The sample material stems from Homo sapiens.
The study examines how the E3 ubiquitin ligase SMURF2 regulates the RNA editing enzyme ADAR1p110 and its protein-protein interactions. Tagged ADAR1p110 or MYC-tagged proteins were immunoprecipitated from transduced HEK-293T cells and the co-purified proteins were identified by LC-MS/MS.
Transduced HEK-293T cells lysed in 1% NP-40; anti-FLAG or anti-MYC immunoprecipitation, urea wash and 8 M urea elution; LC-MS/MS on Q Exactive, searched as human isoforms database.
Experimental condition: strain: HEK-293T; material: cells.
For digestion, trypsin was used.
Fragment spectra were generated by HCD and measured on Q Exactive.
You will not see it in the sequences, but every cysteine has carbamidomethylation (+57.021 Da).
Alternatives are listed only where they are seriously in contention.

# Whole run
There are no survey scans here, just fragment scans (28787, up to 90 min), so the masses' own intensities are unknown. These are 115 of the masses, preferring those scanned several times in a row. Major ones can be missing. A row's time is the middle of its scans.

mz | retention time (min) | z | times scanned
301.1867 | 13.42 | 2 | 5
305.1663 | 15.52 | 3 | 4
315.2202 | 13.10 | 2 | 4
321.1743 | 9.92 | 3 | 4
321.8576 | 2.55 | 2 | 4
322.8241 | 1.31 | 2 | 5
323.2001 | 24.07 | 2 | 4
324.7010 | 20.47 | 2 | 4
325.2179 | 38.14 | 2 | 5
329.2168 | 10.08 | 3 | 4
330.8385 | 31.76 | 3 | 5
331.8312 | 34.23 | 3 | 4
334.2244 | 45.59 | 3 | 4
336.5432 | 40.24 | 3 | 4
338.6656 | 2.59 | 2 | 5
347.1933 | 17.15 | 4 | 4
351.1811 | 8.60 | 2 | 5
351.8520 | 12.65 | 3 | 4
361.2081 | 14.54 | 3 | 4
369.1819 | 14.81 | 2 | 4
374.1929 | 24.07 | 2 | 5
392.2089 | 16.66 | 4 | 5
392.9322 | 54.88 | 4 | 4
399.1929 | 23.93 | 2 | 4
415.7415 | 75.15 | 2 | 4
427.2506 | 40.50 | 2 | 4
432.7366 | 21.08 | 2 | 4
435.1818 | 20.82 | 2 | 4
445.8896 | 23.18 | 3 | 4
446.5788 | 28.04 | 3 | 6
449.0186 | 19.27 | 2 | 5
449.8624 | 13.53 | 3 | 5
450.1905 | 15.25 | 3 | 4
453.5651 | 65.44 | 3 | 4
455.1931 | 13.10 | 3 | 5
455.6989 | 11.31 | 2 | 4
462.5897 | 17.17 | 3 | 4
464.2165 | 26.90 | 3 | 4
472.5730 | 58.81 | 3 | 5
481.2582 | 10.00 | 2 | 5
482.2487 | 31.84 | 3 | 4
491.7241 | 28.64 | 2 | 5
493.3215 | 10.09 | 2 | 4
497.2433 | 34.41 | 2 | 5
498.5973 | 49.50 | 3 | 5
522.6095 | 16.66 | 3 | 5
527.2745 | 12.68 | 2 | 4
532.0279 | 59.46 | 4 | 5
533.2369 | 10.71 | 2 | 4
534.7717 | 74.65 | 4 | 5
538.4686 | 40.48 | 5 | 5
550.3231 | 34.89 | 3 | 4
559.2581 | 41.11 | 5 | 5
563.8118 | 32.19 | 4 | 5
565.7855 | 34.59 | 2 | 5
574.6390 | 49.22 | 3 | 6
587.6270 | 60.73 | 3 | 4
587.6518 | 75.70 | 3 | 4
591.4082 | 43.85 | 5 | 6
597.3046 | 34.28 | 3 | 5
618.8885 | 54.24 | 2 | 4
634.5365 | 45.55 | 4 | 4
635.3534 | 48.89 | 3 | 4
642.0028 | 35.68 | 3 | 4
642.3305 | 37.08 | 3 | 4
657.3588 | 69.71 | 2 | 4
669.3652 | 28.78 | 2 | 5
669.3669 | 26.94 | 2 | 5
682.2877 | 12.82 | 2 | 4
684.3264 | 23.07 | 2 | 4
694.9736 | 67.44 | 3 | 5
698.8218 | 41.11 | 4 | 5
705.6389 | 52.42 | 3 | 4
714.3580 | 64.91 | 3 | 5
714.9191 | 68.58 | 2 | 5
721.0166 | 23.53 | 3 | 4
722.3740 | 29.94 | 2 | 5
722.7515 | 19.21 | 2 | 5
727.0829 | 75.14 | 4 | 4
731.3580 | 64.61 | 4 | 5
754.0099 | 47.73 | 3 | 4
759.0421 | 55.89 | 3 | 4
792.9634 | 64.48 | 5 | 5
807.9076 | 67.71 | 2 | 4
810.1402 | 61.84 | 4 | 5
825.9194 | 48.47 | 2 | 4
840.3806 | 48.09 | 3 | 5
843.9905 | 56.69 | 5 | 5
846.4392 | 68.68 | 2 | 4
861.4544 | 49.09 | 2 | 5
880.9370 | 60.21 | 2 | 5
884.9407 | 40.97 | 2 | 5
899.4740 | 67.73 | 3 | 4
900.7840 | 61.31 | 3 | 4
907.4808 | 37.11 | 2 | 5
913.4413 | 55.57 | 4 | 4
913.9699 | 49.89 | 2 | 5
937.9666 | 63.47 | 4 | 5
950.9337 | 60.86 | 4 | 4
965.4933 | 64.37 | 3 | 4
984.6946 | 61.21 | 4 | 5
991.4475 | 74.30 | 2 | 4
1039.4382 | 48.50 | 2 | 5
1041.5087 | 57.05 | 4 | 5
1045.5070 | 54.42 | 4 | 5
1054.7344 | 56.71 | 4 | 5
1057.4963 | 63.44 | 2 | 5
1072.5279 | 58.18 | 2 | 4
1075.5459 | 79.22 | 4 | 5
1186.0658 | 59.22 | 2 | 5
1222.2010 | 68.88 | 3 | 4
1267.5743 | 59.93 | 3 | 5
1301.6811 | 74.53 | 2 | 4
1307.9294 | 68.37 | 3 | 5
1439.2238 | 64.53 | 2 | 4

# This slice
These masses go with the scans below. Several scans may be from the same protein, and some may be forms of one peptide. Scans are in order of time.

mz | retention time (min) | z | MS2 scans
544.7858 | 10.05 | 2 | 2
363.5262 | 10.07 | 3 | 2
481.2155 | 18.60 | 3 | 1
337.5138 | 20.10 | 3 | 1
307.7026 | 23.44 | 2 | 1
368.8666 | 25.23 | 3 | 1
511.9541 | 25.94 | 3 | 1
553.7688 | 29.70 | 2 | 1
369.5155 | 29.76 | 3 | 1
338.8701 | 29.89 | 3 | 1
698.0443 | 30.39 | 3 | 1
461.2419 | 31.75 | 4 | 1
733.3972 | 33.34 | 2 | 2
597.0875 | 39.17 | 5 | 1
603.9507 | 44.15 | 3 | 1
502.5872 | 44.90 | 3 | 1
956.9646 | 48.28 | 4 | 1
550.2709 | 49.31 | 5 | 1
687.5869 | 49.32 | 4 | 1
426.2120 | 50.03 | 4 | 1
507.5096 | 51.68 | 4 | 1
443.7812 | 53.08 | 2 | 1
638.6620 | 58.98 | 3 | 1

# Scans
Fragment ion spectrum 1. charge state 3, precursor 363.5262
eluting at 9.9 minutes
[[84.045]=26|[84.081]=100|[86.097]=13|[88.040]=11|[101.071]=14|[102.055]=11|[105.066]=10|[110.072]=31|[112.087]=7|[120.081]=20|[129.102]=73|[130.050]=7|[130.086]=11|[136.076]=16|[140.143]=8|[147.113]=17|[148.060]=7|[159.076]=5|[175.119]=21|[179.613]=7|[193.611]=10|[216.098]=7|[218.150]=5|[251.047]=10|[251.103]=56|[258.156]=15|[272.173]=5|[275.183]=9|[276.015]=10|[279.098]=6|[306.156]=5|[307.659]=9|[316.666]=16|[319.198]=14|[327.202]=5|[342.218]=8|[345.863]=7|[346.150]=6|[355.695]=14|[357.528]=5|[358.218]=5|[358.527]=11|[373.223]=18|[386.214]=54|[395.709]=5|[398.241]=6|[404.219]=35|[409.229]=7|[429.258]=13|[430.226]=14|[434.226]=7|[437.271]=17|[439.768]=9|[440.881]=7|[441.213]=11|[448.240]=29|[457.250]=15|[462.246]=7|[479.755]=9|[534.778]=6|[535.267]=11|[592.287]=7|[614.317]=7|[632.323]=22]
Candidate: RTQAPTKASE [90%]
From: Large ribosomal subunit protein eL29 (RPL29, P47914)
Matched peaks:
148.06 y1
434.23 y4
535.27 y5
632.32 y6
316.67 y6 2+
258.16 b2
386.21 b3
193.61 b3 2+
457.25 b4
130.05 y1-H2O
614.32 y6-H2O
307.66 y6-H2O 2+
358.22 a3
429.26 a4
357.53 precursor-H2O 3+
84.05 Imm-E-H2O
84.08 Imm-K-NH3
101.07 Imm-Q
102.06 Imm-E
112.09 Imm-R-NH3

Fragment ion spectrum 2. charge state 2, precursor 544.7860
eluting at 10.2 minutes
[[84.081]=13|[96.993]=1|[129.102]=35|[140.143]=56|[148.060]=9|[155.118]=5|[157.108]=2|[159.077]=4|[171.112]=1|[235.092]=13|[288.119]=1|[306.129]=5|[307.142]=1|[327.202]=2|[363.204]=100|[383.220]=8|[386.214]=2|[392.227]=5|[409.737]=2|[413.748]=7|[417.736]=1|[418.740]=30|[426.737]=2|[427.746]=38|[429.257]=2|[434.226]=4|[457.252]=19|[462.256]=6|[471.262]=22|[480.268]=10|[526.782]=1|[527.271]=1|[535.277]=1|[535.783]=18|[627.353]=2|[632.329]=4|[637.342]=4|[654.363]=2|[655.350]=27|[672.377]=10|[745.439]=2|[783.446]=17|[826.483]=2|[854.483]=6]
The same neutral mass as scan 1, at another charge and at about the same time. The peaks in common include scan 1's b3, b4, y1, y4, y5 and y6.
Candidate: RTQAPTKASE [99%]
From: Large ribosomal subunit protein eL29 (RPL29, P47914)
Matched peaks:
148.06 y1
235.09 y2
306.13 y3
434.23 y4
535.28 y5
632.33 y6
386.21 b3
457.25 b4
655.35 b6
783.45 b7
392.23 b7 2+
854.48 b8
427.75 b8 2+
471.26 b9 2+
288.12 y3-H2O
637.34 b6-H2O
383.22 b7-H2O 2+
418.74 b8-H2O 2+
462.26 b9-H2O 2+
429.26 a4
627.35 a6
535.78 precursor-H2O 2+
159.08 internal-AS
327.20 internal-PTK
84.08 Imm-K-NH3

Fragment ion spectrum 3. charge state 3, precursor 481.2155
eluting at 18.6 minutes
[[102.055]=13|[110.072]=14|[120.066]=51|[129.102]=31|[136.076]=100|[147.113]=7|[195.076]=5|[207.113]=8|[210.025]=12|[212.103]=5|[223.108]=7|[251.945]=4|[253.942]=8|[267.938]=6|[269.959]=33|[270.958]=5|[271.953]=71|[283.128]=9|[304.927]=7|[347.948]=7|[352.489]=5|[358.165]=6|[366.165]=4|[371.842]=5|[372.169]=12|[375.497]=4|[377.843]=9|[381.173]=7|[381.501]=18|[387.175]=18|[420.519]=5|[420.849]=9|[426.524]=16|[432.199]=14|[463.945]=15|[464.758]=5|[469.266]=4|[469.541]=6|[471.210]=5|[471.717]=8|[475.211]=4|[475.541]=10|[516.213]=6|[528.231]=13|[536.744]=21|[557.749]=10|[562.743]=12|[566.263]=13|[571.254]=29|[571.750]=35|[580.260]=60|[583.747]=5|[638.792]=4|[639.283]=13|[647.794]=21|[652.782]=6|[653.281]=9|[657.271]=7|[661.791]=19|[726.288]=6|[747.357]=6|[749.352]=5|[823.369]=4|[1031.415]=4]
Candidate: no reliable match

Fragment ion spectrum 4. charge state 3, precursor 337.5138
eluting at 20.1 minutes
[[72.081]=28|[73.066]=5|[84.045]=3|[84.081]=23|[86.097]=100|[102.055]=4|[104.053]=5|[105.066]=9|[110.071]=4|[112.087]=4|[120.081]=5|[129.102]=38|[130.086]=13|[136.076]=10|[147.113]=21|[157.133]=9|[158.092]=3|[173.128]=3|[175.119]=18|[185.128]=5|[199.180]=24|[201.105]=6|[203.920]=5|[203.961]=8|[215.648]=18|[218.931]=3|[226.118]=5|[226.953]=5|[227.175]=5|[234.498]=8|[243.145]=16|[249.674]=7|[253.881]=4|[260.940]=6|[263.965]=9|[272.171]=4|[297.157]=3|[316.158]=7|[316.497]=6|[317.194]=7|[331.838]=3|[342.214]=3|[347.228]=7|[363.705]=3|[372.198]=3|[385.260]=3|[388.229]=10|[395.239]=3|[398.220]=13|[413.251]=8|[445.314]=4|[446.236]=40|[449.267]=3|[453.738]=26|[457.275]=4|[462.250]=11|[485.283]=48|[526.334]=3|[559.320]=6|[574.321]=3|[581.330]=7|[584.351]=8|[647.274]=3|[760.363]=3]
Candidate: SQRYESLK [99%]
From: Large ribosomal subunit protein eL29 (RPL29, P47914)
Matched peaks:
147.11 y1
347.23 y3
398.22 y6 2+
462.25 y7 2+
372.20 b3
129.10 y1-H2O
130.09 y1-NH3
453.74 y7-NH3 2+
647.27 b5-NH3
331.84 precursor-NH3 3+
84.05 Imm-E-H2O
84.08 Imm-K-NH3
86.10 Imm-L/I
102.06 Imm-E
112.09 Imm-R-NH3
136.08 Imm-Y

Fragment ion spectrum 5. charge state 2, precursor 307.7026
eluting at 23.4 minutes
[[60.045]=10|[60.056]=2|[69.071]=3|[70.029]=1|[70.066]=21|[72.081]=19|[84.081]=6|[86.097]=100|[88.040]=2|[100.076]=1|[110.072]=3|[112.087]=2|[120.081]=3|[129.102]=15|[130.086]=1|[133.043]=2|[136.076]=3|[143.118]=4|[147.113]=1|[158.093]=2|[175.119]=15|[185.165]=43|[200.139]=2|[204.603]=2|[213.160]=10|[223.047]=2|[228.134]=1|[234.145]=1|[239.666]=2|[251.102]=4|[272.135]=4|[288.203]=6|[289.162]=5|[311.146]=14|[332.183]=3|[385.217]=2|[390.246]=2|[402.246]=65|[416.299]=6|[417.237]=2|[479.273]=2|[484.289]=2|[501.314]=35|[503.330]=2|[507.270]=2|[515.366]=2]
Candidate: not identified

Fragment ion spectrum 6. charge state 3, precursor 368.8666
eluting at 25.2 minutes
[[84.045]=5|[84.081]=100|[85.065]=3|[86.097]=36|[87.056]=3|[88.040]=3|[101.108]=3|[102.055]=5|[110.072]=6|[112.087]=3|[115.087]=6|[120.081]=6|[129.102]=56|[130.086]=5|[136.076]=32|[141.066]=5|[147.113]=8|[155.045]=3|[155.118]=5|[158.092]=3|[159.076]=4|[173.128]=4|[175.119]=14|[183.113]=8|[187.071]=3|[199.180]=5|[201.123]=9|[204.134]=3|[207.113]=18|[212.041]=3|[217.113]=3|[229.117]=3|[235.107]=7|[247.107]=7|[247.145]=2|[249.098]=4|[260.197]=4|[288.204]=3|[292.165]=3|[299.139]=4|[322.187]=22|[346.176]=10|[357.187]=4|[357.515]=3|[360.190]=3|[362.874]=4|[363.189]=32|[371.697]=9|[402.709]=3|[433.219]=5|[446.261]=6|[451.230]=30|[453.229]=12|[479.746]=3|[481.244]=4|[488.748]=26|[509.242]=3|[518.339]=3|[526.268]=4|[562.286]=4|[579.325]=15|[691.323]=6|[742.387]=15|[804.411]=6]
Candidate: KAYYKEFR [99%]
From: Guanine nucleotide-binding protein-like 3-like protein (GNL3L, Q9NVN8)
Matched peaks:
175.12 y1
322.19 y2
451.23 y3
579.33 y4
742.39 y5
371.70 y5 2+
453.23 y6 2+
488.75 y7 2+
526.27 b4
158.09 y1-NH3
433.22 y3-H2O
217.11 y3-H2O 2+
479.75 y7-H2O 2+
183.11 b2-NH3
346.18 b3-NH3
509.24 b4-NH3
101.11 a1
363.19 precursor-NH3 3+
84.05 Imm-E-H2O
84.08 Imm-K-NH3
102.06 Imm-E
112.09 Imm-R-NH3
120.08 Imm-F
136.08 Imm-Y

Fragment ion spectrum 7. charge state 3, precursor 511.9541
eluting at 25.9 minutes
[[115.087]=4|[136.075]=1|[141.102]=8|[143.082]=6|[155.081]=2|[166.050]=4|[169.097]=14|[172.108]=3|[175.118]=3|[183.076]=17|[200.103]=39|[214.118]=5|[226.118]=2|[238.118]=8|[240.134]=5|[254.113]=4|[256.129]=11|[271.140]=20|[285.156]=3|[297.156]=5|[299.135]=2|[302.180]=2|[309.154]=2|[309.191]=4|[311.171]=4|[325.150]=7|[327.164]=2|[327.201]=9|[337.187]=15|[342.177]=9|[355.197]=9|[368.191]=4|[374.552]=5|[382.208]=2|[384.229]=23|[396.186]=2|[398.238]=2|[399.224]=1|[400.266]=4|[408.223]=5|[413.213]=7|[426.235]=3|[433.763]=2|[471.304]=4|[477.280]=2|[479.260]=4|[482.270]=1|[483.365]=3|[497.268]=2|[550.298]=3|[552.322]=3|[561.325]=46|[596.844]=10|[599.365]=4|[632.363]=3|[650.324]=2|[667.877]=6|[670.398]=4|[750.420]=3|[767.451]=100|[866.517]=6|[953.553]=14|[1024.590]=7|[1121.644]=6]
Candidate: AQAAAPASVPAQAPKR [99%]
From: Large ribosomal subunit protein eL29 (RPL29, P47914)
Matched peaks:
175.12 y1
400.27 y3
471.30 y4
599.37 y5
670.40 y6
767.45 y7
384.23 y7 2+
866.52 y8
433.76 y8 2+
953.55 y9
477.28 y9 2+
1024.59 y10
1121.64 y11
561.33 y11 2+
596.84 y12 2+
632.36 y13 2+
667.88 y14 2+
200.10 b2
271.14 b3
342.18 b4
413.21 b5
750.42 y7-NH3
552.32 y11-H2O 2+
183.08 b2-NH3
254.11 b3-NH3
325.15 b4-NH3
396.19 b5-NH3
650.32 b8-H2O
172.11 a2
115.09 internal-AA-CO
141.10 internal-AP-CO
143.08 internal-AA
169.10 internal-AP
214.12 internal-AAA
238.12 internal-PAS-H2O
240.13 internal-AAP
256.13 internal-PAS
297.16 internal-PAQ
311.17 internal-AAAP
327.16 internal-APAS
355.20 internal-PASV
368.19 internal-PAQA

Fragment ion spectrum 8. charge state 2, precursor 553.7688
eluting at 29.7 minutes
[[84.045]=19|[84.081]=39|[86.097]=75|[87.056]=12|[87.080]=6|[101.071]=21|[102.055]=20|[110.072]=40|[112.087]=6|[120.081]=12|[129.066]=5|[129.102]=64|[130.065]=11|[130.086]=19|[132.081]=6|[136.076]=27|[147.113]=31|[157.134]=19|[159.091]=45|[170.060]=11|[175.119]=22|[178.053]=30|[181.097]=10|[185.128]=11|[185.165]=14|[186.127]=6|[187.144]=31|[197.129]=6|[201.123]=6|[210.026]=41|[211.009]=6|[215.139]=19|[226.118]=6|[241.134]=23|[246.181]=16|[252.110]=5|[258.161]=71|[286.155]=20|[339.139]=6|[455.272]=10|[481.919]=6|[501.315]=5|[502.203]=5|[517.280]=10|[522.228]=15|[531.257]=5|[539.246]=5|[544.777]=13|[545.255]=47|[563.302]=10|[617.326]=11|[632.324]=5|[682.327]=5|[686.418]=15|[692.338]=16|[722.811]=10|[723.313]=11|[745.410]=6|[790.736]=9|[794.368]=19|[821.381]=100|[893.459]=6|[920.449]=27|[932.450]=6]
Candidate: WVEEMREK [99%]
From: Guanine nucleotide-binding protein-like 3-like protein (GNL3L, Q9NVN8)
Matched peaks:
147.11 y1
692.34 y5
821.38 y6
920.45 y7
286.16 b2
129.10 y1-H2O
130.09 y1-NH3
258.16 a2
545.26 precursor-NH3 2+
84.05 Imm-E-H2O
84.08 Imm-K-NH3
102.06 Imm-E
112.09 Imm-R-NH3
159.09 Imm-W

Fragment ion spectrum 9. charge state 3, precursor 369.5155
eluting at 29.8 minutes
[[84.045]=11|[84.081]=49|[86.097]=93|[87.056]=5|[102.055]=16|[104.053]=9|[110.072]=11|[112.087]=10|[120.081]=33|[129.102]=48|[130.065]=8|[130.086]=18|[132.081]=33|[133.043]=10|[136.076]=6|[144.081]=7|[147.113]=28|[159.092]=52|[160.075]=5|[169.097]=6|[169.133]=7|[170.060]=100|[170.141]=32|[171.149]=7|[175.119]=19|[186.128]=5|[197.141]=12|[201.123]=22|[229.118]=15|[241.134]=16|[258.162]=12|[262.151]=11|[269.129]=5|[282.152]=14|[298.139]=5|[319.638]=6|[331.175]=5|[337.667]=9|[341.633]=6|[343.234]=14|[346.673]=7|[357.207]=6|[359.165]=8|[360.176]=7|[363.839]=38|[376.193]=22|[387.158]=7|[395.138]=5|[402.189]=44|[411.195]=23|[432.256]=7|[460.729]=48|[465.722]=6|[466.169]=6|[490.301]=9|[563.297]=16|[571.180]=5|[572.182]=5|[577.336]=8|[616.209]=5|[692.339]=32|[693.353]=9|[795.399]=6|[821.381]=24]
Same neutral mass as scan 8, in a different charge state and at about the same time. Shared peaks include that scan's y1, y5 and y6.
Candidate: WVEEMREK [99%]
From: Guanine nucleotide-binding protein-like 3-like protein (GNL3L, Q9NVN8)
Matched peaks:
147.11 y1
432.26 y3
563.30 y4
282.15 y4 2+
692.34 y5
346.67 y5 2+
821.38 y6
411.20 y6 2+
460.73 y7 2+
129.10 y1-H2O
130.09 y1-NH3
337.67 y5-H2O 2+
402.19 y6-H2O 2+
258.16 a2
363.84 precursor-NH3 3+
84.05 Imm-E-H2O
84.08 Imm-K-NH3
102.06 Imm-E
104.05 Imm-M
112.09 Imm-R-NH3
159.09 Imm-W

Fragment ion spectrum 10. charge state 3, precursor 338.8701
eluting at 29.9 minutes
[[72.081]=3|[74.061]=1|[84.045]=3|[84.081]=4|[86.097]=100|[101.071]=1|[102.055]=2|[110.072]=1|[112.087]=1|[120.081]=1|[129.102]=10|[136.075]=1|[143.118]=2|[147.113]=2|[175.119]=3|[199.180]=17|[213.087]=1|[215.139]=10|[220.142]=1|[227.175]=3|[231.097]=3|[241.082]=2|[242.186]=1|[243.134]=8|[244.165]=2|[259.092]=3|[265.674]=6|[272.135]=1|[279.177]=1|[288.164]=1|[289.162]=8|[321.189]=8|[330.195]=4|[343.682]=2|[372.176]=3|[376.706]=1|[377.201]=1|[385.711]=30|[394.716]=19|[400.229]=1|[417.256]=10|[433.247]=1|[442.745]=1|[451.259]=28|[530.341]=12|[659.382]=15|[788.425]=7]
Candidate: LIEELKNR [99%]
From: STE20-like serine/threonine-protein kinase (SLK, Q9H2G2)
Matched peaks:
175.12 y1
289.16 y2
417.26 y3
530.34 y4
265.67 y4 2+
659.38 y5
330.20 y5 2+
788.43 y6
394.72 y6 2+
451.26 y7 2+
227.18 b2
272.14 y2-NH3
400.23 y3-NH3
321.19 y5-H2O 2+
385.71 y6-H2O 2+
442.75 y7-NH3 2+
199.18 a2
215.14 internal-IE-CO
231.10 internal-EE-CO
241.08 internal-EE-H2O
242.19 internal-LK
243.13 internal-IE
259.09 internal-EE
372.18 internal-IEE
84.05 Imm-E-H2O
84.08 Imm-K-NH3
86.10 Imm-L/I
102.06 Imm-E
112.09 Imm-R-NH3

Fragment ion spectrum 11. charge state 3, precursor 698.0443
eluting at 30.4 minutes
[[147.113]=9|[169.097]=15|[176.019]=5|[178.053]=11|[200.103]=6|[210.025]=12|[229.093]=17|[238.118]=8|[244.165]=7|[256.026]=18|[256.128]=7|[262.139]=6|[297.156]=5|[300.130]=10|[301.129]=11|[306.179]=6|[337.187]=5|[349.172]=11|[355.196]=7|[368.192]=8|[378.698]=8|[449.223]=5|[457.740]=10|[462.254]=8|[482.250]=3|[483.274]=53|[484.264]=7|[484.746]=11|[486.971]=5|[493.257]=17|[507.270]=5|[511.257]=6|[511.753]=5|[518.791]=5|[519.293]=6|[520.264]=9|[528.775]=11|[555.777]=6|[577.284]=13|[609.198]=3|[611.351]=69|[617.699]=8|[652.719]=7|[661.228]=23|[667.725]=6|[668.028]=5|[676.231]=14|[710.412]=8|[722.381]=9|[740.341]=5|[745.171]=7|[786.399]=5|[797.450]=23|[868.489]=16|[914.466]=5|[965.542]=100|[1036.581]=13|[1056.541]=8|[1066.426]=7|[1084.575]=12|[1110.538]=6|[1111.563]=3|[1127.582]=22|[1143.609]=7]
Candidate: AKDQTK(+43.01)AQAAAPASVPAQAPK [70%] / AK(+43.01)DQTKAQAAAPASVPAQAPK [10%] / anything else [20%]
From: Large ribosomal subunit protein eL29 (RPL29, P47914)
Matched peaks for the first candidate:
147.11 y1
244.17 y2
611.35 y6
306.18 y6 2+
710.41 y7
797.45 y8
868.49 y9
965.54 y10
483.27 y10 2+
1036.58 y11
518.79 y11 2+
914.47 b8
457.74 b8 2+
493.26 b9 2+
1056.54 b10
528.78 b10 2+
1127.58 b11
297.16 b3-H2O
449.22 b8-NH3 2+
484.75 b9-NH3 2+
520.26 b10-NH3 2+
555.78 b11-NH3 2+
169.10 internal-AP
200.10 internal-AQ
238.12 internal-PAS-H2O
256.13 internal-PAS
355.20 internal-PASV
368.19 internal-PAQA
519.29 y11 2+ 13C

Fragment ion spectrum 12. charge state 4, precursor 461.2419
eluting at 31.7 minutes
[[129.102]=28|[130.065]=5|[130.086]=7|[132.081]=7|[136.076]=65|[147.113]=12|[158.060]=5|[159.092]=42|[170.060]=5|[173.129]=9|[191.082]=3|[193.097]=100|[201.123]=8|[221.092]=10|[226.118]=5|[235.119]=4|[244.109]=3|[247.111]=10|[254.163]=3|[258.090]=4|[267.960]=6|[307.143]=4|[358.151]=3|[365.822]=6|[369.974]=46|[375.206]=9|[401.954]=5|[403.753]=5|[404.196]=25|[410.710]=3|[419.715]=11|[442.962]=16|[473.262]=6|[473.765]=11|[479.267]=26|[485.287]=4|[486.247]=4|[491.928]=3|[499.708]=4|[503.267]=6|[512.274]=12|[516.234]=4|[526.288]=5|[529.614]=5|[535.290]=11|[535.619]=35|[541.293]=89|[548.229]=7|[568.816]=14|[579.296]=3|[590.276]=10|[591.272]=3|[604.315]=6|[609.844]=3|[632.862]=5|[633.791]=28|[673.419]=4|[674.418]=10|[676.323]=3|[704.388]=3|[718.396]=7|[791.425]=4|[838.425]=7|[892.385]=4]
Candidate: GYWGNKIGKPHTVPCK [99%]
From: Small ribosomal subunit protein uS5 (RPS2, P15880)
Matched peaks:
147.11 y1
307.14 y2
404.20 y3
503.27 y4
604.32 y5
838.43 y7
419.72 y7 2+
512.27 y9 2+
568.82 y10 2+
632.86 y11 2+
718.40 y13 2+
479.27 y13 3+
541.29 y14 3+
221.09 b2
129.10 y1-H2O
130.09 y1-NH3
410.71 y7-H2O 2+
193.10 a2
173.13 internal-TV-CO
201.12 internal-TV
235.12 internal-PH
244.11 internal-WG
258.09 internal-PC
358.15 internal-WGN
486.25 internal-WGNK
136.08 Imm-Y
159.09 Imm-W

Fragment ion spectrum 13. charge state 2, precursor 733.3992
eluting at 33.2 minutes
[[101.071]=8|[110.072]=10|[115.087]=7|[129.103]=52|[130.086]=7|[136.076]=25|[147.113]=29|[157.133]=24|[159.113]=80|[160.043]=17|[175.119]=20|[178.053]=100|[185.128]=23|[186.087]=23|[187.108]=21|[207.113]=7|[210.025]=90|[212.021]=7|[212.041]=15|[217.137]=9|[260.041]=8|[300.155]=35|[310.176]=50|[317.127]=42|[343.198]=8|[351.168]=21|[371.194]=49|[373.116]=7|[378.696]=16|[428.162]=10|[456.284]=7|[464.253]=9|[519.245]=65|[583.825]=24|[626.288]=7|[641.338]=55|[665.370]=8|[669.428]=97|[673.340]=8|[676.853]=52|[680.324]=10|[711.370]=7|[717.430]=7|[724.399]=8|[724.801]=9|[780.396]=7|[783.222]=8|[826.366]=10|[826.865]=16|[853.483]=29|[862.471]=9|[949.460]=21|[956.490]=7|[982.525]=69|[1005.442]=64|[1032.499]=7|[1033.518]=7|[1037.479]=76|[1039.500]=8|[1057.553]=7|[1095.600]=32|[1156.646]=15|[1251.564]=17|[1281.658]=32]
Candidate: IADAIENKTTVYK [99%]
From: Guanine nucleotide-binding protein-like 3-like protein (GNL3L, Q9NVN8)
Matched peaks:
147.11 y1
310.18 y2
853.48 y7
982.53 y8
1095.60 y9
583.83 y10 2+
1281.66 y11
641.34 y11 2+
676.85 y12 2+
185.13 b2
300.16 b3
371.19 b4
956.49 b9
1057.55 b10
129.10 y1-H2O
130.09 y1-NH3
157.13 a2
343.20 a4
724.40 precursor-H2O 2+
136.08 Imm-Y

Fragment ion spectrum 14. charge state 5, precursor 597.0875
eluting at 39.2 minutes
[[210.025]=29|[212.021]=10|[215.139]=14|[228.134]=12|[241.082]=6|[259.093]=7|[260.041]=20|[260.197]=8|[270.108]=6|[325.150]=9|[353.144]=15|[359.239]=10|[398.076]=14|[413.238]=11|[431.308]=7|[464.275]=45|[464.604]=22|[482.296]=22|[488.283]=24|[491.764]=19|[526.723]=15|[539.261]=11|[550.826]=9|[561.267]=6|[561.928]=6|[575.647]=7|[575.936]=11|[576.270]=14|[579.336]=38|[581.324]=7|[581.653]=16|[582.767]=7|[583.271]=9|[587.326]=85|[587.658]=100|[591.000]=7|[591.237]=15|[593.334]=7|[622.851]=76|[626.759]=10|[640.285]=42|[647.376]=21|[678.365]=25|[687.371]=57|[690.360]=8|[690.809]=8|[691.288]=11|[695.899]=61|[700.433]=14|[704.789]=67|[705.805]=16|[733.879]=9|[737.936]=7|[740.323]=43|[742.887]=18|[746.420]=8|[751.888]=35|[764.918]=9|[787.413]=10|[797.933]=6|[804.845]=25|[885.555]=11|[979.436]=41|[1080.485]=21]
Candidate: LNPHRESDGASDEAEESGSQGKLVEALR [99%]
From: Protein phosphatase 1B (PPM1B, O75688)
Matched peaks:
359.24 y3
488.28 y4
700.43 y6
885.56 y8
550.83 y10 2+
579.34 y11 2+
622.85 y12 2+
687.37 y13 2+
751.89 y14 2+
787.41 y15 2+
228.13 b2
539.26 b10 2+
582.77 b11 2+
640.29 b12 2+
740.32 b14 2+
804.85 b15 2+
678.37 y13-H2O 2+
742.89 y14-H2O 2+
413.24 internal-LVEA
583.27 b11 2+ 13C

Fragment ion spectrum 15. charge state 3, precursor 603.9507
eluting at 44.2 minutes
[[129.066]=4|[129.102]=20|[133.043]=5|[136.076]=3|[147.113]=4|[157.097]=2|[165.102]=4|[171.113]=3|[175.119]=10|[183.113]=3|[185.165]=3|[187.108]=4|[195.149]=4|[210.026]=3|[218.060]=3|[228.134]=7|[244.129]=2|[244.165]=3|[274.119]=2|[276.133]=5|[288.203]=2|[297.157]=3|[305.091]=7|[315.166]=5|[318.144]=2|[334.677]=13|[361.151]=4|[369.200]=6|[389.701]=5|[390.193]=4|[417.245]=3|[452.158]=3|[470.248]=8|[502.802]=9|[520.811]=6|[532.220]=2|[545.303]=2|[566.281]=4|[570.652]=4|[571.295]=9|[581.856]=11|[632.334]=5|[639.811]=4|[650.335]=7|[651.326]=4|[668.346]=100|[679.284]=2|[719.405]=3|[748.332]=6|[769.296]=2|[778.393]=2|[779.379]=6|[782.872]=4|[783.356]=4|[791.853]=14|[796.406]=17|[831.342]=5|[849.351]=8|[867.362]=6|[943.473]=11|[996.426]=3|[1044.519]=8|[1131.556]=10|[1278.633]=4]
Candidate: AGVSGCFSTFQPTTGHR [99%]
From: THAP domain-containing protein 11 (THAP11, Q96EK4)
Matched peaks:
175.12 y1
369.20 y3
470.25 y4
571.30 y5
668.35 y6
334.68 y6 2+
796.41 y7
943.47 y8
1044.52 y9
1131.56 y10
566.28 y10 2+
1278.63 y11
639.81 y11 2+
748.33 y13 2+
791.85 y14 2+
129.07 b2
228.13 b3
315.17 b4
532.22 b6
679.28 b7
867.36 b9
650.34 y6-H2O
651.33 y6-NH3
778.39 y7-H2O
779.38 y7-NH3
389.70 y7-H2O 2+
390.19 y7-NH3 2+
297.16 b4-H2O
849.35 b9-H2O
996.43 b10-H2O
129.10 internal-GV-CO
157.10 internal-GV
187.11 internal-VS
218.06 internal-GC
244.13 internal-GVS
276.13 internal-FQ
305.09 internal-SGC
452.16 internal-SGCF
133.04 Imm-C(cam)

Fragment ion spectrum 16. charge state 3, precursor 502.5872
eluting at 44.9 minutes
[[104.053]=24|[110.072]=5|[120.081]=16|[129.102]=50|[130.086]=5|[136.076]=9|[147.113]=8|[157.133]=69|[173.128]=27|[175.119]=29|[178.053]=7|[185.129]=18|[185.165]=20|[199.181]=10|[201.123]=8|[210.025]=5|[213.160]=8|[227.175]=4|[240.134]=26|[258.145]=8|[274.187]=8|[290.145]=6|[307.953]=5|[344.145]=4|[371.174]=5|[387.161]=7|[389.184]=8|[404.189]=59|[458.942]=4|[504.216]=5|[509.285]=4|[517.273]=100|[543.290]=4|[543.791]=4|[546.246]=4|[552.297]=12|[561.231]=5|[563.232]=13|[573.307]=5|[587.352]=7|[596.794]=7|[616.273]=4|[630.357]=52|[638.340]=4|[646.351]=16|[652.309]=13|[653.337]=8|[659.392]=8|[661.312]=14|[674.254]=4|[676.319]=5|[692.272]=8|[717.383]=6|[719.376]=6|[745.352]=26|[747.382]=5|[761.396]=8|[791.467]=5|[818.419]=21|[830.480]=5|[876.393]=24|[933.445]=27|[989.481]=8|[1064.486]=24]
Candidate: STVQVCNSILCPK [90%]
From: Transcription elongation factor, mitochondrial (TEFM, Q96QE5)
Matched peaks:
147.11 y1
404.19 y3
517.27 y4
630.36 y5
717.38 y6
876.39 b8
989.48 b9
129.10 y1-H2O
130.09 y1-NH3
387.16 y3-NH3

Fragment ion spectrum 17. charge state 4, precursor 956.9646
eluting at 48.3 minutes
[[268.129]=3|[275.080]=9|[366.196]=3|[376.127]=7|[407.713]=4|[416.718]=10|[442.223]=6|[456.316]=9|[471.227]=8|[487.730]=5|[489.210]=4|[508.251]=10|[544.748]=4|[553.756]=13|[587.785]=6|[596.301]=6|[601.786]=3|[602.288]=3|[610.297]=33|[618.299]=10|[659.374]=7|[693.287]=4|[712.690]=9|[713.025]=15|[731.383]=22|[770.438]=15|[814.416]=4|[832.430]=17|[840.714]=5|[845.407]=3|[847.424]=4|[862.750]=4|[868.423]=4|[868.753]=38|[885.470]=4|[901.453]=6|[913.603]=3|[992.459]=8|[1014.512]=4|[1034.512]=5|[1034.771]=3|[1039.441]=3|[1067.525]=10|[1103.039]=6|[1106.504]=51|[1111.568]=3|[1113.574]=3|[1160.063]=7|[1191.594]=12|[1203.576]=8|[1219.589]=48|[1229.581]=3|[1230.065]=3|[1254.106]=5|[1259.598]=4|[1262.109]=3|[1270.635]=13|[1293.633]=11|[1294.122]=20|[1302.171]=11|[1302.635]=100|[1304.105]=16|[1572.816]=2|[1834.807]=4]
Candidate: unassigned
Some peaks fit a peptide that may have been co-isolated: RNAEFLTCNIPTSNASNNM(+15.99)VTTEKVENGQEPVIK (4+, m/z 956.22): y4 456.32, b4 471.23, b5 618.30, b6 731.38, y7 770.44, b7 832.43, b8 992.46, b9 1106.50, b10 1219.59

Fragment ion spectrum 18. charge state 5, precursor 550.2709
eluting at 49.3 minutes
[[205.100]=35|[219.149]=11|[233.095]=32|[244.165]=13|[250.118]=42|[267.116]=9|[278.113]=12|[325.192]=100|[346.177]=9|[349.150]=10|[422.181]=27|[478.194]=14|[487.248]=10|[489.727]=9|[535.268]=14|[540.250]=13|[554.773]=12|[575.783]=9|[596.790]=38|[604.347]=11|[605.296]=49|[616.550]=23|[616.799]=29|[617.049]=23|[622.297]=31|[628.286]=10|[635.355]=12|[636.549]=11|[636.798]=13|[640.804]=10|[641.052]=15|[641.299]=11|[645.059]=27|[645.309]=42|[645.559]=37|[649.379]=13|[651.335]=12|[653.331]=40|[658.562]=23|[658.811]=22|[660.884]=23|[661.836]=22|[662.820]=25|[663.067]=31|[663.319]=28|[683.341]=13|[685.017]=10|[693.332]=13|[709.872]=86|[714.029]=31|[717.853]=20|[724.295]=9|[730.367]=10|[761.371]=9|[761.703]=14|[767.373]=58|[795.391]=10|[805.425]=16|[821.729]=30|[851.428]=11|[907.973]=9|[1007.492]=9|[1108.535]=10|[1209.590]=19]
Candidate: VANYCSTHLLEHITTNEDFRAAGK [99%]
From: Protein phosphatase 1B (PPM1B, O75688)
Matched peaks:
649.38 y6
325.19 y6 2+
1007.49 y9
1108.54 y10
554.77 y10 2+
1209.59 y11
605.30 y11 2+
661.84 y12 2+
730.37 y13 2+
487.25 y13 3+
851.43 y15 2+
907.97 y16 2+
651.34 y17 3+
685.02 y18 3+
714.03 y19 3+
767.37 y20 3+
821.73 y21 3+
653.33 y12-NH3 2+
349.15 internal-ANY

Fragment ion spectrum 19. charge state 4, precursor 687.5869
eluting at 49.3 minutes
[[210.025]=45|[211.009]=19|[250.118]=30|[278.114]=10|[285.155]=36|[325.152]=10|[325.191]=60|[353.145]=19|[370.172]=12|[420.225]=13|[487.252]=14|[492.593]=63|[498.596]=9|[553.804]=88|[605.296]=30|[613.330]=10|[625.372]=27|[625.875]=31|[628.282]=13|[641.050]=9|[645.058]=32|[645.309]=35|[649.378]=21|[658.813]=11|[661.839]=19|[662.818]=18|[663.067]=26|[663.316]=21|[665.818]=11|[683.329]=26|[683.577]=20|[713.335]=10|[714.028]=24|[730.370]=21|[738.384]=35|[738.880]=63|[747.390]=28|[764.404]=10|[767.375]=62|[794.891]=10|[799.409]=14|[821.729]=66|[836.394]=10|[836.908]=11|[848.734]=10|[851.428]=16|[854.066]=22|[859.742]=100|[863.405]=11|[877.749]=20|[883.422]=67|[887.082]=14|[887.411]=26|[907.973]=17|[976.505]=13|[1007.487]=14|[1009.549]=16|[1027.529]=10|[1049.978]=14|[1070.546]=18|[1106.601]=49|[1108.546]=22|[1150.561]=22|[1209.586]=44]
Same neutral mass as scan 18, at another charge and at about the same time. Recurring here: scan 18's y12 2+, y13 2+, y13 3+, y15 2+, y16 2+, y19 3+, y20 3+ and y21 3+.
Candidate: VANYCSTHLLEHITTNEDFRAAGK [99%]
From: Protein phosphatase 1B (PPM1B, O75688)
Matched peaks:
649.38 y6
325.19 y6 2+
764.40 y7
1007.49 y9
1108.55 y10
1209.59 y11
605.30 y11 2+
661.84 y12 2+
730.37 y13 2+
487.25 y13 3+
794.89 y14 2+
851.43 y15 2+
907.97 y16 2+
976.51 y17 2+
1070.55 y19 2+
714.03 y19 3+
1150.56 y20 2+
767.38 y20 3+
821.73 y21 3+
859.74 y22 3+
645.06 y22 4+
883.42 y23 3+
662.82 y23 4+
285.16 b3
713.34 b12 2+
1049.98 b18 2+
848.73 b22 3+
683.33 precursor-NH3 4+
250.12 internal-NY-CO
278.11 internal-NY
645.31 y22 4+ 13C
663.07 y23 4+ 13C
663.32 y23 4+ 13C2
683.58 precursor-NH3 4+ 13C

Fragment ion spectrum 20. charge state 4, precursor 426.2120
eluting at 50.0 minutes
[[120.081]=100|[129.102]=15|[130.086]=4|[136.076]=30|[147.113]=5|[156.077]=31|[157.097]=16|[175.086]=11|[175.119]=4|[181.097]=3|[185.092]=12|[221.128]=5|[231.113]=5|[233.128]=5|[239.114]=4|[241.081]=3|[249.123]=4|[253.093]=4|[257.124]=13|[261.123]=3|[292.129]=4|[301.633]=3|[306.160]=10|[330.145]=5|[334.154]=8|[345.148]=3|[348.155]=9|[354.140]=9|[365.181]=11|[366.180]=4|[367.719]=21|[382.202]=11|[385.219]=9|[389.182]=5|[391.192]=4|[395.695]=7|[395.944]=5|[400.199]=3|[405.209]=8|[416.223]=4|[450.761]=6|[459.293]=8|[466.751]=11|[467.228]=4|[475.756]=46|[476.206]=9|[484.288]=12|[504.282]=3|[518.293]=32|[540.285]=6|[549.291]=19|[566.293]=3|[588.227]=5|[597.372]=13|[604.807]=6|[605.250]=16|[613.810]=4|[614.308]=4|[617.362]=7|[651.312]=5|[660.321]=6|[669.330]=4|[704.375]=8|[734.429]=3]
Candidate: SPYQEFTDHLVKTH [99%]
From: Small ribosomal subunit protein uS5 (RPS2, P15880)
Matched peaks:
156.08 y1
257.12 y2
385.22 y3
484.29 y4
597.37 y5
734.43 y6
367.72 y6 2+
475.76 y8 2+
549.29 y9 2+
613.81 y10 2+
185.09 b2
348.16 b3
605.25 b5
239.11 y2-H2O
416.22 y7-H2O 2+
466.75 y8-H2O 2+
540.29 y9-H2O 2+
604.81 y10-H2O 2+
669.33 y11-NH3 2+
330.15 b3-H2O
588.23 b5-NH3
157.10 a2
221.13 internal-FT-CO
231.11 internal-FT-H2O
233.13 internal-PY-CO
249.12 internal-FT
253.09 internal-DH
261.12 internal-PY
292.13 internal-YQ
354.14 internal-TDH
389.18 internal-PYQ
467.23 internal-TDHL
120.08 Imm-F
136.08 Imm-Y
614.31 y10 2+ 13C

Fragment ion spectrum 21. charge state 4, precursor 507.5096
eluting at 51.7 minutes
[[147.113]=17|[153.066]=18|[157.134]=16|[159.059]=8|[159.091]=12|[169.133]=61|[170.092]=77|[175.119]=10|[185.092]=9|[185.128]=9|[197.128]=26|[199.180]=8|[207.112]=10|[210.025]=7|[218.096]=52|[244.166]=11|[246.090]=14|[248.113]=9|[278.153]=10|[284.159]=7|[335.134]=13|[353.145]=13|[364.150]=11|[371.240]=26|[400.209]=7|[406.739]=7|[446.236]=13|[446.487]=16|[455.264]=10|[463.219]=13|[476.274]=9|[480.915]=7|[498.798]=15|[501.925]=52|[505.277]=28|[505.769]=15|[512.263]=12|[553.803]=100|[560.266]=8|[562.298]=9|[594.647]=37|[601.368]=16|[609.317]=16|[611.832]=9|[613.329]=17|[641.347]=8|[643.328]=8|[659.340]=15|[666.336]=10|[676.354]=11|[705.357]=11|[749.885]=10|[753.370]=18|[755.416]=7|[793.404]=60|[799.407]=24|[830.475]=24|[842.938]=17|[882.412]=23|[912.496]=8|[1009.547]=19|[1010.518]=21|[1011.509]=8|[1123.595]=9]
Candidate: NMPVSFEVIKESGPPHMK [99%]
From: Double-stranded RNA-binding protein Staufen homolog 2 (STAU2, Q9NUL3)
Matched peaks:
147.11 y1
278.15 y2
512.26 y4
609.32 y5
666.34 y6
753.37 y7
882.41 y8
1123.60 y10
562.30 y10 2+
611.83 y11 2+
676.35 y12 2+
749.89 y13 2+
793.40 y14 2+
842.94 y15 2+
594.65 y16 3+
446.24 y16 4+
246.09 b2
218.10 a2
284.16 internal-PVS
364.15 internal-SFE
463.22 internal-VSFE
659.34 internal-PVSFEV
446.49 y16 4+ 13C

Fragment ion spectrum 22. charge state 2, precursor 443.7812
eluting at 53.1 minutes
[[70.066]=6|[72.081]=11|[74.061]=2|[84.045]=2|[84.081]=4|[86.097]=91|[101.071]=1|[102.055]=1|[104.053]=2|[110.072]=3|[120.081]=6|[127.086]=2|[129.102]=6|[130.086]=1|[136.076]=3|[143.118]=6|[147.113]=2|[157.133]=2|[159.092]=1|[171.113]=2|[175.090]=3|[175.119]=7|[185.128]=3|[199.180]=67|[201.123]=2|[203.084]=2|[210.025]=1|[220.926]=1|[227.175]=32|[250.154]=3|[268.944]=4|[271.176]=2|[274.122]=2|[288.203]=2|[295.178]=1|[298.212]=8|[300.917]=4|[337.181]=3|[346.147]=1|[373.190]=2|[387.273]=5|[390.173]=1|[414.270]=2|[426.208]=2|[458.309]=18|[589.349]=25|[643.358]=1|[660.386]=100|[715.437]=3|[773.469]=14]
Candidate: LLAMAVIR [99%]
From: THAP domain-containing protein 11 (THAP11, Q96EK4)
Matched peaks:
175.12 y1
288.20 y2
387.27 y3
458.31 y4
589.35 y5
295.18 y5 2+
660.39 y6
773.47 y7
227.18 b2
298.21 b3
271.18 y2-NH3
643.36 y6-NH3
199.18 a2
143.12 internal-AV-CO
157.13 internal-LA-CO
171.11 internal-AV
175.09 internal-AM-CO
185.13 internal-LA
203.08 internal-AM
274.12 internal-AMA
373.19 internal-AMAV
72.08 Imm-V
86.10 Imm-L/I
104.05 Imm-M

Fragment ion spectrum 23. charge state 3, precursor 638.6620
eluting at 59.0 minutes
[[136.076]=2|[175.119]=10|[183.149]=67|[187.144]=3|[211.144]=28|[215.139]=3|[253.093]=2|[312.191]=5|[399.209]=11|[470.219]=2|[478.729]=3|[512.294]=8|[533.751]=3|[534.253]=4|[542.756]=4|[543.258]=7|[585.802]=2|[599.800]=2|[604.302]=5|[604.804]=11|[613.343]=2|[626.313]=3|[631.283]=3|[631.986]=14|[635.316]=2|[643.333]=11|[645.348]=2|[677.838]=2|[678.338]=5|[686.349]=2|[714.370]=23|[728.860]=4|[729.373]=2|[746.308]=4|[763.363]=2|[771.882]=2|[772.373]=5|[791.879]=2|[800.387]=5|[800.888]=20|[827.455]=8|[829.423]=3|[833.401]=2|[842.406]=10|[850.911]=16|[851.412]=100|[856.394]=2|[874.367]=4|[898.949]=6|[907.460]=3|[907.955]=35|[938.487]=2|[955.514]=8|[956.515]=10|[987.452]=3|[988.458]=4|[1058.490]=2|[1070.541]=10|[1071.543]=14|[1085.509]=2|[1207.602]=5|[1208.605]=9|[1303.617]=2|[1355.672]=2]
Candidate: SSTPPRQSPSRSSSPQPK isolated at M+3 [15%] / ALEDWVSSETSALPRPR [10%] / anything else [75%]
From: Serine/arginine repetitive matrix protein 2 (SRRM2, Q9UQ35), if the peptide is right
Matched peaks for the first candidate:
643.33 y6
1070.54 y10
470.22 b5
626.31 b6
938.49 b9
1355.67 b13
678.34 b13 2+
955.51 y9-H2O
478.73 y9-NH3 2+
631.99 precursor-NH3 3+
956.52 y9-H2O 13C
1071.54 y10 13C

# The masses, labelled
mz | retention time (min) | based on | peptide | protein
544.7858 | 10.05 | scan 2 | RTQAPTKASE | RPL29
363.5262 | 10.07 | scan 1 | RTQAPTKASE | RPL29
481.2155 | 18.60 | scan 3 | unassigned | -
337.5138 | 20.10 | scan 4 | SQRYESLK | RPL29
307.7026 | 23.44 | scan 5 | unassigned | -
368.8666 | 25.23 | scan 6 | KAYYKEFR | GNL3L
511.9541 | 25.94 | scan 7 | AQAAAPASVPAQAPKR | RPL29
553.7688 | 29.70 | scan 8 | WVEEMREK | GNL3L
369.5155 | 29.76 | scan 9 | WVEEMREK | GNL3L
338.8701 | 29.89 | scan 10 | LIEELKNR | SLK
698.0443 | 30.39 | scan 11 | AKDQTK(+43.01)AQAAAPASVPAQAPK (site uncertain) | RPL29
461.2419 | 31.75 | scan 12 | GYWGNKIGKPHTVPCK | RPS2
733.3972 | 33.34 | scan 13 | IADAIENKTTVYK | GNL3L
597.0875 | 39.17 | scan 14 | LNPHRESDGASDEAEESGSQGKLVEALR | PPM1B
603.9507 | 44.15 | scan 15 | AGVSGCFSTFQPTTGHR | THAP11
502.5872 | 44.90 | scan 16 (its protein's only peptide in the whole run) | STVQVCNSILCPK | TEFM (rests on one peptide)
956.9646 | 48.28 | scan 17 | unassigned | -
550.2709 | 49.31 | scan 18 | VANYCSTHLLEHITTNEDFRAAGK | PPM1B
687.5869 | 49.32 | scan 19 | VANYCSTHLLEHITTNEDFRAAGK | PPM1B
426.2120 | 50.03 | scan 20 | SPYQEFTDHLVKTH | RPS2
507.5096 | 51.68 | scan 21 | NMPVSFEVIKESGPPHMK | STAU2
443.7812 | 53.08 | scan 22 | LLAMAVIR | THAP11
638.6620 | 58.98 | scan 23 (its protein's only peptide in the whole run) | SSTPPRQSPSRSSSPQPK isolated at M+3 (only a guess) | SRRM2, if the peptide is right (rests on one peptide)

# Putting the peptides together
- Scans 1, 2, 4, 7 and 11: 4 peptides of Large ribosomal subunit protein eL29 (RPL29, P47914). These scans cover residues 26-33 and 129-159 of its 159 residues.
- Scans 6, 8, 9 and 13: 3 peptides of Guanine nucleotide-binding protein-like 3-like protein (GNL3L, Q9NVN8). These scans cover residues 63-70, 122-129 and 470-482 of its 582 residues.
- Scans 12 and 20: 2 peptides of Small ribosomal subunit protein uS5 (RPS2, P15880). These scans cover residues 168-183 and 264-277 of its 293 residues.
- Scans 14, 18 and 19: 2 peptides of Protein phosphatase 1B (PPM1B, O75688). These scans cover residues 67-90 and 370-397 of its 479 residues.
- Scans 15 and 22: 2 peptides of THAP domain-containing protein 11 (THAP11, Q96EK4). These scans cover residues 43-59 and 302-309 of its 314 residues.